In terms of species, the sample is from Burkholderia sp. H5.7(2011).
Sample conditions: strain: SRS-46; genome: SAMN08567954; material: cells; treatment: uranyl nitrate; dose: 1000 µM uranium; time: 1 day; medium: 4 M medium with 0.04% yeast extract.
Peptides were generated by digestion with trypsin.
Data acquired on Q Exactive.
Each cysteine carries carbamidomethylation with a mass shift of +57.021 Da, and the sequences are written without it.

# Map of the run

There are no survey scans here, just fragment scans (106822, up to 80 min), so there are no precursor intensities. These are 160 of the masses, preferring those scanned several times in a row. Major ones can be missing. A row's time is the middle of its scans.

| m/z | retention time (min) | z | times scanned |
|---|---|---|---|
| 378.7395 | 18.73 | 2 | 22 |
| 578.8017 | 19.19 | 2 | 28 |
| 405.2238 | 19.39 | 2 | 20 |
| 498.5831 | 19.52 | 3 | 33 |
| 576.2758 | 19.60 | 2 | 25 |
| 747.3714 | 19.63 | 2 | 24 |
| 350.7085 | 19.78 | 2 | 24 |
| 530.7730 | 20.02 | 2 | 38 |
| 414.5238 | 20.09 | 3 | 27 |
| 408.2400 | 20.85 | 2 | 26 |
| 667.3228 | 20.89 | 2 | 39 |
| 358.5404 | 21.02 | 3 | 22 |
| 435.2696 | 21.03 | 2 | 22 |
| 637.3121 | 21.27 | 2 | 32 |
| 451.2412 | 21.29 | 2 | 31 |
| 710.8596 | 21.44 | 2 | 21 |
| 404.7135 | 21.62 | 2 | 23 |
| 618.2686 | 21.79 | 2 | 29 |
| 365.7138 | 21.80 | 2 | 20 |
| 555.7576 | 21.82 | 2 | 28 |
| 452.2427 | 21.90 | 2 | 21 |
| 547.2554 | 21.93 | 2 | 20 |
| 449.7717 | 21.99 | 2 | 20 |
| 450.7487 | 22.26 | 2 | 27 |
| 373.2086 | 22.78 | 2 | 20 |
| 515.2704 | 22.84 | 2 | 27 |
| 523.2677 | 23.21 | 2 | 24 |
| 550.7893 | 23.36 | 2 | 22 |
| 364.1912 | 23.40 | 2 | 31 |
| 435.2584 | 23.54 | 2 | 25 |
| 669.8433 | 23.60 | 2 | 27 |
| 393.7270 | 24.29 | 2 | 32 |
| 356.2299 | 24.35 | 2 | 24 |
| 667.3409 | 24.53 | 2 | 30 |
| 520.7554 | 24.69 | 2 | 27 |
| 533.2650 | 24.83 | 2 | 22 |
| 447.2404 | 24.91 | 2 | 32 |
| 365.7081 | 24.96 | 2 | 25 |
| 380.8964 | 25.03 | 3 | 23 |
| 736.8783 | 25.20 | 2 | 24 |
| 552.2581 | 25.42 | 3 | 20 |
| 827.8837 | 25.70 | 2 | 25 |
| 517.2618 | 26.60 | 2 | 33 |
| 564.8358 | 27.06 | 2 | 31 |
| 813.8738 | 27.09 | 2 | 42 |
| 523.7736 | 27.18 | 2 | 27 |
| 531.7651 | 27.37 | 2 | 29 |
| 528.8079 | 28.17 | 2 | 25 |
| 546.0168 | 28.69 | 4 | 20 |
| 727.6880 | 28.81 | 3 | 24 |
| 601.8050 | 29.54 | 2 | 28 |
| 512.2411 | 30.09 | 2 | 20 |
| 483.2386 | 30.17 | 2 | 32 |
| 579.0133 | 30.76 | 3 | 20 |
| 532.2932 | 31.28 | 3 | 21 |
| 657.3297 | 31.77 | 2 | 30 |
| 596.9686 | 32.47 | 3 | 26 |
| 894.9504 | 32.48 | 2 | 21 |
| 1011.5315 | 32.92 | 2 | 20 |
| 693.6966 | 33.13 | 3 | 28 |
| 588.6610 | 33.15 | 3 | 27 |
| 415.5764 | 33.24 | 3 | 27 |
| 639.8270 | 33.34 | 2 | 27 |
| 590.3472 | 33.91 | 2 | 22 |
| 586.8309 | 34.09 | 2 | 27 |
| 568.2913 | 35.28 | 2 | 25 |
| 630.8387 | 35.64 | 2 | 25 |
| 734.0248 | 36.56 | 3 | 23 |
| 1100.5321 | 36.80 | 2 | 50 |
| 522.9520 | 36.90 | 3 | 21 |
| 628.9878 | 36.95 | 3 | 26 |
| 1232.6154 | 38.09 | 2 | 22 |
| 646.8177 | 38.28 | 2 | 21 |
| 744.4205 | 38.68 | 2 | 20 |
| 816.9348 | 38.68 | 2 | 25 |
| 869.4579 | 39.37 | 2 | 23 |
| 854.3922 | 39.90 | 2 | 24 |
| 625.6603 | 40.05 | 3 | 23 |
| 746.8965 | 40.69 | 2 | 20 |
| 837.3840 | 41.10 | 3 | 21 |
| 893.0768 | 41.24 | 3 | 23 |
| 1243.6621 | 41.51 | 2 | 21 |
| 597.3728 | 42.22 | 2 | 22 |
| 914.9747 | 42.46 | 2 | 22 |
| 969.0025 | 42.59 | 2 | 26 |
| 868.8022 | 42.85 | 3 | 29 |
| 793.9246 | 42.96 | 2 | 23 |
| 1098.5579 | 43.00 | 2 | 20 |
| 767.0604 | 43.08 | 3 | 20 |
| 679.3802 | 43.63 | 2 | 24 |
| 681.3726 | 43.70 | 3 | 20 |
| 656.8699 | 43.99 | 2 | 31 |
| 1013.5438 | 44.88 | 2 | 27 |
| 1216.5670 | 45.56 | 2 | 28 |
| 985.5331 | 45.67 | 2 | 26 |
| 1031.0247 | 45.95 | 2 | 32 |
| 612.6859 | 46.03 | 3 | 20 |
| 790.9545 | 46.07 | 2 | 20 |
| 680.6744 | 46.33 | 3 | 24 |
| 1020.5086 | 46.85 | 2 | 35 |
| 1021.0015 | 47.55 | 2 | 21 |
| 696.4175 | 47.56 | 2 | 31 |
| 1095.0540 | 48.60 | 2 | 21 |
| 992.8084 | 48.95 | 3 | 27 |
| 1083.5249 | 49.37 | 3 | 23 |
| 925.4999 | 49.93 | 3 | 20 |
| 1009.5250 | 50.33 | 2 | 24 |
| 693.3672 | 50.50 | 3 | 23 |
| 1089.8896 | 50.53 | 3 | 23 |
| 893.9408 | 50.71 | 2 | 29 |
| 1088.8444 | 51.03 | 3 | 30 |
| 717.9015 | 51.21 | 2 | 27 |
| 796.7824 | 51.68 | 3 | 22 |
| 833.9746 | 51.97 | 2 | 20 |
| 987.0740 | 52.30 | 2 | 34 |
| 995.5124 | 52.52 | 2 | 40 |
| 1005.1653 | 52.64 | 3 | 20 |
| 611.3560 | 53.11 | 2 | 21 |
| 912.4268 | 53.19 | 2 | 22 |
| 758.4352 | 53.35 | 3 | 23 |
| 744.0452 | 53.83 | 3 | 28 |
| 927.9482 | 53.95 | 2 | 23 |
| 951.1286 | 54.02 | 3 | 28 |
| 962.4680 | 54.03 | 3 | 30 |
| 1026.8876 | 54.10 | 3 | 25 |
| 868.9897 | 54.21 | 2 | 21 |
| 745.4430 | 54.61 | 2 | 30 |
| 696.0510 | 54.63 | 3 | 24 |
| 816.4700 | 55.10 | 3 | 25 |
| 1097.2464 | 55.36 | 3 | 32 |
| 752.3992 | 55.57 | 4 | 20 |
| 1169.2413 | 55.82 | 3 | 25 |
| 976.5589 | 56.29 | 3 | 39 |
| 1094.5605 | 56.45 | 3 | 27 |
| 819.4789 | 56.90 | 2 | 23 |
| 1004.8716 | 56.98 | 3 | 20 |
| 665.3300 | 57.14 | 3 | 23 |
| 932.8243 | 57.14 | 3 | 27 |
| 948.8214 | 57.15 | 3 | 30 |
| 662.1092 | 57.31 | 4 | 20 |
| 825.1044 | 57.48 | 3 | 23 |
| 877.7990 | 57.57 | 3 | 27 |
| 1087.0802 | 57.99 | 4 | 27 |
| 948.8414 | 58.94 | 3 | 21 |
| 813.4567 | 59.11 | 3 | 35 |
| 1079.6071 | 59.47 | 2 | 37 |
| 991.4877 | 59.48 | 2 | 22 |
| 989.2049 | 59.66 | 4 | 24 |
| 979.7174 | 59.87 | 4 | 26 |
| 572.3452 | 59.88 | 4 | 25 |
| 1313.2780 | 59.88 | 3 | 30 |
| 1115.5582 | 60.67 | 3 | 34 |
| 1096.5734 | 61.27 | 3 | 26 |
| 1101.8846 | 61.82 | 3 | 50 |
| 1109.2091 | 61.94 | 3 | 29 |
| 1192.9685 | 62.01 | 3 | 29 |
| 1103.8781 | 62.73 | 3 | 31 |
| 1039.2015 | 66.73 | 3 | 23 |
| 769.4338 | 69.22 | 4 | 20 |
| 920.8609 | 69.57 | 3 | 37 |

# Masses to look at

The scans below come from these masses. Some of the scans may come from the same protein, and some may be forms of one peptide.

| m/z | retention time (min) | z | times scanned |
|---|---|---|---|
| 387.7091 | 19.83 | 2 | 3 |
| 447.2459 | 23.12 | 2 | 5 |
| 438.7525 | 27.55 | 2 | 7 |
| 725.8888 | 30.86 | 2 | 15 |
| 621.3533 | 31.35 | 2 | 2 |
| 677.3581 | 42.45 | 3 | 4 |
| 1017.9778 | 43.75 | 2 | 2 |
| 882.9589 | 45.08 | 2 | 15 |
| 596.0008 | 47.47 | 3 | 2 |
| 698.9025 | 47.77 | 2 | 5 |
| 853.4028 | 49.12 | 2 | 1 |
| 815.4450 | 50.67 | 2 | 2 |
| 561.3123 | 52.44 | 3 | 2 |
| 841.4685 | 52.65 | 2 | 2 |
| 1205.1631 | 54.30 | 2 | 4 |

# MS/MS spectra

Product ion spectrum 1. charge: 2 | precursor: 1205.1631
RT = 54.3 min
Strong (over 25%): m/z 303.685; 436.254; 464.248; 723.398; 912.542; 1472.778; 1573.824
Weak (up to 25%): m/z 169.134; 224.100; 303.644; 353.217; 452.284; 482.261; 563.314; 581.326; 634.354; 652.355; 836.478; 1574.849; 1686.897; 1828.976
Shortlist:
- EPVGVVAAITPWNYPLNQVTLK (confidence 0.90)
Peak assignments:
1472.78  y12
464.25  b5-H2O
1573.82  y13
912.54  y8
723.40  b8
581.33  b6
563.31  b6-H2O
482.26  b5
634.35  b7-H2O
1828.98  y16
353.22  int(PVGV)
836.48  b9
1686.90  y14
652.36  b7
452.28  int(PVGVV)

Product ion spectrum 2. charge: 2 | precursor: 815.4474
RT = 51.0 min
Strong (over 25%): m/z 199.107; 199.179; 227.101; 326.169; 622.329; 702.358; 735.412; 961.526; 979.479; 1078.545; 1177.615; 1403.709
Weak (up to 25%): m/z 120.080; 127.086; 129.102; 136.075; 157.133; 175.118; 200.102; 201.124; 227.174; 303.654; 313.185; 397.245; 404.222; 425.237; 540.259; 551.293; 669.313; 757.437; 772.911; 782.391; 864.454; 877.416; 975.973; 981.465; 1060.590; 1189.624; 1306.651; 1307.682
Shortlist:
- LIPEVVDEIAFQTR (confidence 0.99)
Peak assignments:
227.10  int(PE)
979.48  y8
326.17  int(PEV)
1078.55  y9
1177.62  y10
702.36  y12(2+)
622.33  y5
199.18  a2
1403.71  y12
199.11  int(PE-CO)
735.41  y6
864.45  y7
175.12  y1
551.29  y4
425.24  int(PEVV)
227.17  b2
1306.65  y11
120.08  immonium F
404.22  y3

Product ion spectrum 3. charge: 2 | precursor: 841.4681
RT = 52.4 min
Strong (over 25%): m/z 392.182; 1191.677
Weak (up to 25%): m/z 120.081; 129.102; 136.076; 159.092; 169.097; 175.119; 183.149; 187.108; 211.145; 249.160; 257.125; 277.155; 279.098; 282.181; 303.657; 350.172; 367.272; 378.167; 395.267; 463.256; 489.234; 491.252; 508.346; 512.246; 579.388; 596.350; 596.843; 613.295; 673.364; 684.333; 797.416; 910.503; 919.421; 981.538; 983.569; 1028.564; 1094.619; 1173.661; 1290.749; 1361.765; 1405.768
Shortlist:
- IYDVPLAILATSSYR (confidence 0.99)
Peak assignments:
1191.68  y11
392.18  b3
249.16  a2
797.42  y7
277.16  b2
981.54  y9
684.33  y6
910.50  y8
136.08  immonium Y
282.18  int(PLA)
1405.77  y13
463.26  a4
1094.62  y10
613.30  y5
183.15  int(PL-CO)
211.15  int(PL)
395.27  int(PLAI)
279.10  int(YD)
175.12  y1
1290.75  y12
512.25  y4
378.17  int(YDV)
1173.66  y11-H2O
491.25  b4
508.35  int(PLAIL)
579.39  int(PLAILA)

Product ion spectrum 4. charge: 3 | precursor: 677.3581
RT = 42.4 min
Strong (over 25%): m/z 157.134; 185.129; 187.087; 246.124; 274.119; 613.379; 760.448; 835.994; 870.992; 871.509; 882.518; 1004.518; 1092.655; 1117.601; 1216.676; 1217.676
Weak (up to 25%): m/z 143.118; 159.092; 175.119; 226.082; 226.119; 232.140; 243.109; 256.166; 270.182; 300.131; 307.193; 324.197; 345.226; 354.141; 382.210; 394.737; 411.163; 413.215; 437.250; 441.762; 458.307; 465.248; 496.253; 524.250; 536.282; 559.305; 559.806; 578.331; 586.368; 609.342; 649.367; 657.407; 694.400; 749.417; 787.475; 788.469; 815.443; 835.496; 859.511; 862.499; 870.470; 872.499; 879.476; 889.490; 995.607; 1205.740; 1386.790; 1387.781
Shortlist:
- QPAGAGTIDVIDSGTEAVIGR via the M+3 peak (confidence 0.80)
Peak assignments:
1004.52  y10
1117.60  y11
1217.68  y12 13C
1216.68  y12
175.12  y1
889.49  y9
232.14  y2
345.23  y3
226.12  b2
559.81  y11(2+) 13C
559.31  y11(2+)

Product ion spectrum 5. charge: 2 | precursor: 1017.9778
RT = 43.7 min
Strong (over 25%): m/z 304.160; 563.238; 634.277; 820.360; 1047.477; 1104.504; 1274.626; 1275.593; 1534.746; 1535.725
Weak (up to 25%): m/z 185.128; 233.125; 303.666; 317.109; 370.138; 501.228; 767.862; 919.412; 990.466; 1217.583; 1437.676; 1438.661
Shortlist:
- IANDSPYGLGGAVWAGSDER (confidence 0.99)
Peak assignments:
1104.50  y11
1534.75  y15
1274.63  y13
820.36  y7
304.16  y2
634.28  y6
563.24  y5
1047.48  y10
185.13  b2
1217.58  y12
1437.68  y14
767.86  y15(2+)
919.41  y8
501.23  b5
990.47  y9
317.11  int(NDS)

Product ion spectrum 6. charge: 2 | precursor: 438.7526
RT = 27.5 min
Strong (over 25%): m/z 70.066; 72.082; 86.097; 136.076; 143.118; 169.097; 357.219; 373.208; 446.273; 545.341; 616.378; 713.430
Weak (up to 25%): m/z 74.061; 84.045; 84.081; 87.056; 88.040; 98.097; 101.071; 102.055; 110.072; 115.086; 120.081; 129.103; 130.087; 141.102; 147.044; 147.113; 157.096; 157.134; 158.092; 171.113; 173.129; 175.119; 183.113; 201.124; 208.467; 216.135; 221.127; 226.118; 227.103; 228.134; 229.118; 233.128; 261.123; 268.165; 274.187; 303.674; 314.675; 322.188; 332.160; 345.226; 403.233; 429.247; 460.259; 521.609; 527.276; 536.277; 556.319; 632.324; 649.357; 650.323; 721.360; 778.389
Shortlist:
- YPAVTAVR (confidence 0.99)
Peak assignments:
70.07  immonium P
72.08  immonium V
616.38  y6
357.22  y7(2+)
136.08  immonium Y
545.34  y5
446.27  y4
169.10  int(PA)
713.43  y7
143.12  int(AV-CO)
175.12  y1
233.13  a2
201.12  int(VT)
141.10  int(PA-CO)
261.12  b2
268.17  int(PAV)
345.23  y3
332.16  b3
158.09  y1-NH3
74.06  immonium T
183.11  int(VT-H2O)
171.11  int(AV)
173.13  int(VT-CO)
274.19  y2
429.25  y4-NH3

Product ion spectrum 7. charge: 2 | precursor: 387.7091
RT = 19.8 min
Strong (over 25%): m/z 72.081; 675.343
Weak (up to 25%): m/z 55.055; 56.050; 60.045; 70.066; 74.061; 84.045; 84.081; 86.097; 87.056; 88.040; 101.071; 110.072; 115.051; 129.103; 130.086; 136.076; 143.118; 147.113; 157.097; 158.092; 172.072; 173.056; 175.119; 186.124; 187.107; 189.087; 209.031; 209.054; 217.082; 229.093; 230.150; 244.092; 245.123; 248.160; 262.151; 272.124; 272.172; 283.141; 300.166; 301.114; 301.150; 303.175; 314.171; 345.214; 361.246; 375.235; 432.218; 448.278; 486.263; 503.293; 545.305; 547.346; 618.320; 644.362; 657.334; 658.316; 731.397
Shortlist:
- VGDQLSR (confidence 0.95)
Peak assignments:
72.08  immonium V
675.34  y6
86.10  immonium L/I
129.10  a2
503.29  y4
618.32  y5
175.12  y1
157.10  b2
375.24  y3
262.15  y2
486.26  y4-NH3
101.07  immonium Q
60.05  immonium S
272.12  b3
244.09  int(DQ)
301.11  int(GDQ)
88.04  immonium D
84.05  immonium Q-NH3
245.12  y2-NH3
657.33  y6-H2O
301.15  y5-NH3(2+)
158.09  y1-NH3
173.06  int(GD)
658.32  y6-NH3

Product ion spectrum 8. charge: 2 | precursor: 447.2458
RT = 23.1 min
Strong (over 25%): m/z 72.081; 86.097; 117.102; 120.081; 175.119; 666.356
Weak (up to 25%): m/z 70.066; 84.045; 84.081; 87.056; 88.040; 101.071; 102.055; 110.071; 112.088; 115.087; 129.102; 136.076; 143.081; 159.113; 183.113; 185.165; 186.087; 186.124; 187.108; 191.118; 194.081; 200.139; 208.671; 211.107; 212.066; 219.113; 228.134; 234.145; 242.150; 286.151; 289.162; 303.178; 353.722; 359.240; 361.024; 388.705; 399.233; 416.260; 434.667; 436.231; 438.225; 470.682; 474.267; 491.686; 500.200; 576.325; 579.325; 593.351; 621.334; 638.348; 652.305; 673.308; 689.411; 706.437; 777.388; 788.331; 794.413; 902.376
Shortlist:
- VQSYIQR (confidence 0.99)
Peak assignments:
72.08  immonium V
666.36  y5
86.10  immonium L/I
175.12  y1
228.13  b2
388.71  y6-H2O(2+)
211.11  b2-NH3
777.39  y6-NH3
579.33  y4
136.08  immonium Y
303.18  y2
794.41  y6
416.26  y3
286.15  y2-NH3
101.07  immonium Q
112.09  immonium R-NH3
84.05  immonium Q-NH3
200.14  a2
399.23  y3-NH3
242.15  int(IQ)

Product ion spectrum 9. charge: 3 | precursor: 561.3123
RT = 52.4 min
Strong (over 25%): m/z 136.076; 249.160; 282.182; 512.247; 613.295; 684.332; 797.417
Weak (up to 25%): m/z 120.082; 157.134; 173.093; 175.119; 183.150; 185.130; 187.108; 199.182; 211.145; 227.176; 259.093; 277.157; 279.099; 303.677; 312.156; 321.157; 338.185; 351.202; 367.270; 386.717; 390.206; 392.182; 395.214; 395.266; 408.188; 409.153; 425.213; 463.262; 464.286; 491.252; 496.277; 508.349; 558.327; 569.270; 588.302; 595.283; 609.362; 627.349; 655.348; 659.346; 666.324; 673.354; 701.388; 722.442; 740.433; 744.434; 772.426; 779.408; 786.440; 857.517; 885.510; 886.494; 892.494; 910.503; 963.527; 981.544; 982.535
The same neutral mass as scan 3, at another charge and at about the same time. The peaks in common include scan 3's b4, y1, y4, y5, y6, y7, y8 and y9.
Shortlist:
- IYDVPLAILATSSYR (confidence 0.99)
Peak assignments:
684.33  y6
613.30  y5
797.42  y7
282.18  int(PLA)
512.25  y4
136.08  immonium Y
249.16  a2
392.18  b3
772.43  b7
395.27  int(PLAI)
666.32  y6-H2O
211.15  int(PL)
175.12  y1
183.15  int(PL-CO)
779.41  y7-H2O
981.54  y9
885.51  b8
491.25  b4
910.50  y8
425.21  y3
157.13  int(LA-CO)
508.35  int(PLAIL)
199.18  int(IL-CO)
185.13  int(LA)
277.16  b2
701.39  b6
390.21  y7-H2O(2+)
963.53  y9-H2O
588.30  b5
321.16  y2-NH3
744.43  a7
227.18  int(IL)
279.10  int(YD)
892.49  y8-H2O
338.19  y2
595.28  y5-H2O
408.19  y3-NH3
312.16  int(DVP)
857.52  a8
173.09  int(AT)

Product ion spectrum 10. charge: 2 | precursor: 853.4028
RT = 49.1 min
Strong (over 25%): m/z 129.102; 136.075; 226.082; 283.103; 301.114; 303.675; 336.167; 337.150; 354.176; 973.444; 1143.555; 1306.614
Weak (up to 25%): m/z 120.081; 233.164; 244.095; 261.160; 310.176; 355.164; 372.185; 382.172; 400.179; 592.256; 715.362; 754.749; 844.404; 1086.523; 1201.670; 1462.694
Shortlist:
- ENGVYGLEEYLEYK (confidence 0.99)
Peak assignments:
1306.61  y10
1143.56  y9
301.11  b3
973.44  y7
129.10  y1-H2O
283.10  b3-H2O
136.08  immonium Y
226.08  b2-H2O
1086.52  y8
310.18  y2
844.40  y6
382.17  b4-H2O
372.19  a4
1462.69  y12
715.36  y5
400.18  b4
244.10  b2

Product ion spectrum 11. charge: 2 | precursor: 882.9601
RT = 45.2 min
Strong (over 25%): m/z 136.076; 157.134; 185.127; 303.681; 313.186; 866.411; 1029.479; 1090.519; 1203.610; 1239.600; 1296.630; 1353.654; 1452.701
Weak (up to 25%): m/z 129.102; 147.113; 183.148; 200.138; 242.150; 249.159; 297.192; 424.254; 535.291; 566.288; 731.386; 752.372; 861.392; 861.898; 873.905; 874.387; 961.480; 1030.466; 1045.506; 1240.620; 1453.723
Shortlist:
- AIQVGGPIYNWNAYAK (confidence 0.99)
Peak assignments:
313.19  b3
1353.65  y12
157.13  a2
185.13  b2
1029.48  y8
136.08  immonium Y
1239.60  y10
1452.70  y13
1296.63  y11
866.41  y7
200.14  y2-H2O
129.10  y1-H2O
147.11  y1
752.37  y6
566.29  y5
242.15  int(IQ)

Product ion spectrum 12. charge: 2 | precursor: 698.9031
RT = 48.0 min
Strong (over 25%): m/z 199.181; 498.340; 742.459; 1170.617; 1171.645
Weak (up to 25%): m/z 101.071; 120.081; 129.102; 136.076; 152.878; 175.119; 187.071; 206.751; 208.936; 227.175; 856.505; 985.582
Shortlist:
- LLGEQNPFPLIR (confidence 0.90)
Peak assignments:
742.46  y6
1170.62  y10
199.18  a2
498.34  y4
175.12  y1
856.51  y7
227.18  b2
120.08  immonium F
187.07  int(GE)
101.07  immonium Q

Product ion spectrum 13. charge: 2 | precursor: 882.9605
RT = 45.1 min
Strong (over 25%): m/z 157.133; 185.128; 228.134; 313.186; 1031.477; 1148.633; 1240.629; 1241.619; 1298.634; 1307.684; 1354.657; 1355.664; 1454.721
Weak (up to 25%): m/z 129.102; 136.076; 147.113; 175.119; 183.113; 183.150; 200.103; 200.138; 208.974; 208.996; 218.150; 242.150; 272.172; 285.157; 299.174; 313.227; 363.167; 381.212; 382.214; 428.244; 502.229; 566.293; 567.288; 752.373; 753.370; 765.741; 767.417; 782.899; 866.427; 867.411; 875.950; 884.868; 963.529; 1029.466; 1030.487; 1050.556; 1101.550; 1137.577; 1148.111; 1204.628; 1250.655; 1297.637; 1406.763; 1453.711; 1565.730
The same precursor as scan 11 and at about the same time. Shared peaks include that scan's b2, b3, y1, y5 and y6.
Shortlist:
- AIQVGGPIYNWNAYAK (confidence 0.99)
Peak assignments:
313.19  b3
157.13  a2
185.13  b2
200.14  y2-H2O
136.08  immonium Y
129.10  y1-H2O
147.11  y1
218.15  y2
285.16  int(QVG)
566.29  y5
381.21  y3
752.37  y6

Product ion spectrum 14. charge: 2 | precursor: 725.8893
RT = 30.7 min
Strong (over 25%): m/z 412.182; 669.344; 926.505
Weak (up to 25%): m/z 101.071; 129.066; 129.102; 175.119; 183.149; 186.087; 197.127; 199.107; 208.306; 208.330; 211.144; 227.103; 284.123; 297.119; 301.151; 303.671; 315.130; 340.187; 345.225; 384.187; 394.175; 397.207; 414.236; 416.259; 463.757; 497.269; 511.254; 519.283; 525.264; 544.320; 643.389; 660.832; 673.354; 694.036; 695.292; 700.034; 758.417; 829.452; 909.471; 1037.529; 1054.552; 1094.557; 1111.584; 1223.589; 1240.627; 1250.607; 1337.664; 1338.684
Shortlist:
- IPEGQPAD(+14.02)AQAAIR (confidence 0.55)
- IPEGQPADAQAAIR(+14.02) (confidence 0.05)
Too few site-determining ions to place the modification firmly.
Peak assignments, taking the likeliest candidate:
926.51  y9
412.18  int(PEGQ)
669.34  y13(2+)
1111.58  y11
227.10  int(PE)
525.26  b5
1240.63  y12
284.12  int(PEG)
211.14  b2
463.76  y9(2+)
183.15  a2
199.11  int(PE-CO)
175.12  y1
758.42  y7
340.19  b3
660.83  y13-NH3(2+)
829.45  y8
497.27  a5
1337.66  y13
1054.55  y10
397.21  b4
1094.56  y11-NH3
186.09  int(GQ)
1223.59  y12-NH3
297.12  int(EGQ-H2O)
1037.53  y10-NH3
315.13  int(EGQ)
909.47  y9-NH3
101.07  immonium Q

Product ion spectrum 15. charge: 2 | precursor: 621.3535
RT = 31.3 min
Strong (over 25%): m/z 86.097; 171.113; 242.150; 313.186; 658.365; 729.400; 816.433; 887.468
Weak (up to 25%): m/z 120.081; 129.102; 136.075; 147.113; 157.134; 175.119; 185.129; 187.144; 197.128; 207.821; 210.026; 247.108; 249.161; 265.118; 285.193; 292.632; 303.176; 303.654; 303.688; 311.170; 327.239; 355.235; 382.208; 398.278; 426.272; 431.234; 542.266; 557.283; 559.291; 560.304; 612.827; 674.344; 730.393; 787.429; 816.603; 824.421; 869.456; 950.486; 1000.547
Shortlist:
- LGALASAVQQQR (confidence 0.99)
Peak assignments:
816.43  y7
242.15  b3
887.47  y8
86.10  immonium L/I
171.11  b2
729.40  y6
658.37  y5
313.19  int(GALA)
559.29  y4
327.24  a4
175.12  y1
185.13  int(AL)
1000.55  y9
157.13  int(AL-CO)
431.23  y3
355.24  b4
542.27  y4-NH3
398.28  a5
869.46  y8-H2O
426.27  b5
303.18  y2

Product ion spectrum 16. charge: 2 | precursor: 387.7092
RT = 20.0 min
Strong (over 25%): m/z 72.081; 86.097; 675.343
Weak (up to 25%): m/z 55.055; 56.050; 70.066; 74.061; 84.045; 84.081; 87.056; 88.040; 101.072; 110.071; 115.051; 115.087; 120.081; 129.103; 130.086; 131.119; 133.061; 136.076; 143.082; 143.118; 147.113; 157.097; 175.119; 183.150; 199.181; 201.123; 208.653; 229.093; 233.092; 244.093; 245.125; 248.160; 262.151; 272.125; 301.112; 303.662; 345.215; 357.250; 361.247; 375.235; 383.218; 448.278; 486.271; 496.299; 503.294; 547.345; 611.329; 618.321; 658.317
The same precursor as scan 7 and at about the same time. Shared peaks include that scan's b2, b3, y1, y2, y3, y4, y5 and y6.
Shortlist:
- VGDQLSR (confidence 0.95)
Peak assignments:
72.08  immonium V
86.10  immonium L/I
675.34  y6
129.10  a2
503.29  y4
618.32  y5
175.12  y1
375.24  y3
157.10  b2
262.15  y2
486.27  y4-NH3
101.07  immonium Q
84.05  immonium Q-NH3
272.13  b3
301.11  int(GDQ)
88.04  immonium D
201.12  int(LS)
245.13  y2-NH3
658.32  y6-NH3
244.09  int(DQ)

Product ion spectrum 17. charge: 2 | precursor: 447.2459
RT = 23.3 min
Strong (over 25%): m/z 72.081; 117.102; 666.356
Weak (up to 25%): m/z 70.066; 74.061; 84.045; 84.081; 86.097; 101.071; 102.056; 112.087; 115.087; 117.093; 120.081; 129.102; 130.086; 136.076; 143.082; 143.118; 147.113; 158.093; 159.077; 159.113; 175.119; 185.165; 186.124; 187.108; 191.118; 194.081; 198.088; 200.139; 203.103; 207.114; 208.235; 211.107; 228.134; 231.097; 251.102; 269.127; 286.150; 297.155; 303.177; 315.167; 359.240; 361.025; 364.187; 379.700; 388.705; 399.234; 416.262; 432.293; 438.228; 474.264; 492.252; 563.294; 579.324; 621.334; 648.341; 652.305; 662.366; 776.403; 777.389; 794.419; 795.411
Same precursor as scan 8 and at about the same time. Shared peaks include that scan's b2, y1, y2, y3, y4, y5 and y6.
Shortlist:
- VQSYIQR (confidence 0.99)
Peak assignments:
72.08  immonium V
666.36  y5
86.10  immonium L/I
228.13  b2
175.12  y1
388.71  y6-H2O(2+)
211.11  b2-NH3
777.39  y6-NH3
579.32  y4
303.18  y2
794.42  y6
416.26  y3
136.08  immonium Y
286.15  y2-NH3
101.07  immonium Q
399.23  y3-NH3
84.05  immonium Q-NH3
200.14  a2
315.17  b3
112.09  immonium R-NH3
297.16  b3-H2O
251.10  int(SY)
776.40  y6-H2O
158.09  y1-NH3
648.34  y5-H2O
364.19  int(SYI)

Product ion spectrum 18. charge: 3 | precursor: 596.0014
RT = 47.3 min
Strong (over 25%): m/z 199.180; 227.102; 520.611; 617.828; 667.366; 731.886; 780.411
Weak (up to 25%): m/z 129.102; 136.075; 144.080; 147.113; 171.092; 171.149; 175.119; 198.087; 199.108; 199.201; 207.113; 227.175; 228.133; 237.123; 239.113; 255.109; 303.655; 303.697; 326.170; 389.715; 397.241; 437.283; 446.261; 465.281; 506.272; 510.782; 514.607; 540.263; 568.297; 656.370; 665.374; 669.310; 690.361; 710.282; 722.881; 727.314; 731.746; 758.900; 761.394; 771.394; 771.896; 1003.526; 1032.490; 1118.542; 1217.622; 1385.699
Relative to scan 2, this peptide measures about 156.10 Da heavier. The peaks in common include scan 2's b2 and y1. Moved by the same mass, divided by the ion's charge: that scan's y12(2+) to 780.41 (y13(2+) here).
Shortlist:
- LIPEVVDEIAFQTRR (confidence 0.99)
Peak assignments:
780.41  y13(2+)
667.37  y11(2+)
199.18  a2
731.89  y12(2+)
520.61  y13(3+)
227.10  int(PE)
617.83  y10(2+)
199.11  int(PE-CO)
510.78  y8(2+)
227.18  b2
568.30  y9(2+)
175.12  y1
326.17  int(PEV)
722.88  y12-H2O(2+)
446.26  y7(2+)
771.90  y13-NH3(2+)
540.26  int(PEVVD)
690.36  y5-NH3
1217.62  y10-NH3
669.31  int(PEVVDE)
1003.53  y8-NH3
389.72  y6(2+)

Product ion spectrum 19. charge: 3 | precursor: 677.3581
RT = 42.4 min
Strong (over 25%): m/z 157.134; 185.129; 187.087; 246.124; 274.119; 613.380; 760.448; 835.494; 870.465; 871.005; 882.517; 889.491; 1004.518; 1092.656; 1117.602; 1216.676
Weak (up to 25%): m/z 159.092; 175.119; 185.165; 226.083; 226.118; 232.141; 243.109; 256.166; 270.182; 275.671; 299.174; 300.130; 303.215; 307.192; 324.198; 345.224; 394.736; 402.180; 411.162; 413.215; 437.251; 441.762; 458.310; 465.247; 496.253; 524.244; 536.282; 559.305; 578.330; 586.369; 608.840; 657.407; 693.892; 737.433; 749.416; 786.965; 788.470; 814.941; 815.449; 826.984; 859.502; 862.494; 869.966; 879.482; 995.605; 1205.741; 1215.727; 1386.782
Shortlist:
- QPAGAGTIDVIDSGTEAVIGR via the M+3 peak (confidence 0.75)
Peak assignments:
1117.60  y11
1004.52  y10
1216.68  y12
889.49  y9
175.12  y1
608.84  y12(2+)
559.31  y11(2+)
232.14  y2
345.22  y3
226.12  b2

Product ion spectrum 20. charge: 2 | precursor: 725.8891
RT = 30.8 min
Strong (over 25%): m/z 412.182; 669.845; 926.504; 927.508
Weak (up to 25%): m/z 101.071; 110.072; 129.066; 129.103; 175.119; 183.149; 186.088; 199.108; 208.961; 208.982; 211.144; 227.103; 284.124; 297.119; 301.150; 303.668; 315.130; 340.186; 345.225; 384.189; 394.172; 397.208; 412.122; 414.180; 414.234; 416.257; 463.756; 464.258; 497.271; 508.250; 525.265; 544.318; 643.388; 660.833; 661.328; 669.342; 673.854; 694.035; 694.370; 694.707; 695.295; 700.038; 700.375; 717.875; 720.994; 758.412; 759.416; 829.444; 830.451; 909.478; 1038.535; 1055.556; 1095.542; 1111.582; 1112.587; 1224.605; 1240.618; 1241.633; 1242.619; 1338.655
Shortlist: none found

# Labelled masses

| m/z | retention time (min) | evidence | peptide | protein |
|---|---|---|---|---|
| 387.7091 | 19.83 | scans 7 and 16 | VGDQLSR | Nicotinate phosphoribosyltransferase (A0A0J5ZSJ8) |
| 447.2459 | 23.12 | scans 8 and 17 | VQSYIQR | Aldehyde dehydrogenase family protein (A0AB74D6G5) |
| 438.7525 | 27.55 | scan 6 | YPAVTAVR | Nicotinate phosphoribosyltransferase (A0A0J5ZSJ8) |
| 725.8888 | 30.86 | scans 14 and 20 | IPEGQPAD(+14.02)AQAAIR (uncertain) | Aldehyde dehydrogenase family protein (A0AB74D6G5), if the peptide is right |
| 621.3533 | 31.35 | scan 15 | LGALASAVQQQR | a variant or close relative of Aldehyde dehydrogenase family protein (A0AB74D6G5) |
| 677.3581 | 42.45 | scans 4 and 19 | QPAGAGTIDVIDSGTEAVIGR via the M+3 peak (uncertain) | Aldehyde dehydrogenase family protein (A0AB74D6G5), if the peptide is right |
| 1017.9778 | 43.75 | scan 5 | IANDSPYGLGGAVWAGSDER | Aldehyde dehydrogenase family protein (A0AB74D6G5) |
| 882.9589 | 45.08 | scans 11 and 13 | AIQVGGPIYNWNAYAK | Aldehyde dehydrogenase family protein (A0AB74D6G5) |
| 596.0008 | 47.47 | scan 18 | LIPEVVDEIAFQTRR | Uncharacterized protein (A0A118DBQ8) |
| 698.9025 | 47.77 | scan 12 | LLGEQNPFPLIR | Uncharacterized protein (A0A118DBQ8) |
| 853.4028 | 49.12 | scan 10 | ENGVYGLEEYLEYK | Aldehyde dehydrogenase family protein (A0AB74D6G5) |
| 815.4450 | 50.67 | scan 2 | LIPEVVDEIAFQTR | Uncharacterized protein (A0A118DBQ8) |
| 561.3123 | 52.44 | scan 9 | IYDVPLAILATSSYR | Nicotinate phosphoribosyltransferase (A0A0J5ZSJ8) |
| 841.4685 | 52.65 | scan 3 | IYDVPLAILATSSYR | Nicotinate phosphoribosyltransferase (A0A0J5ZSJ8) |
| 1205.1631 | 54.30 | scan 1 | EPVGVVAAITPWNYPLNQVTLK | a variant or close relative of Aldehyde dehydrogenase family protein (A0AB74D6G5) |

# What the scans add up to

- Scans 1, 5, 8, 10, 11, 13, 15 and 17: 6 peptides of Aldehyde dehydrogenase family protein (DF015_24985, A0AB74D6G5, Burkholderia ubonensis) or of its close relatives. Scans 4, 14 and 19 may belong here too.
- Scans 2, 12 and 18: 3 peptides of Uncharacterized protein (WI38_02905, A0A118DBQ8, Burkholderia ubonensis). These scans cover residues 164-175 and 325-339 of its 424 residues.
- Scans 3, 6, 7, 9 and 16: 3 peptides of Nicotinate phosphoribosyltransferase (VL15_16760, A0A0J5ZSJ8, Burkholderia cepacia). These scans cover residues 61-82 and 133-140 of its 198 residues.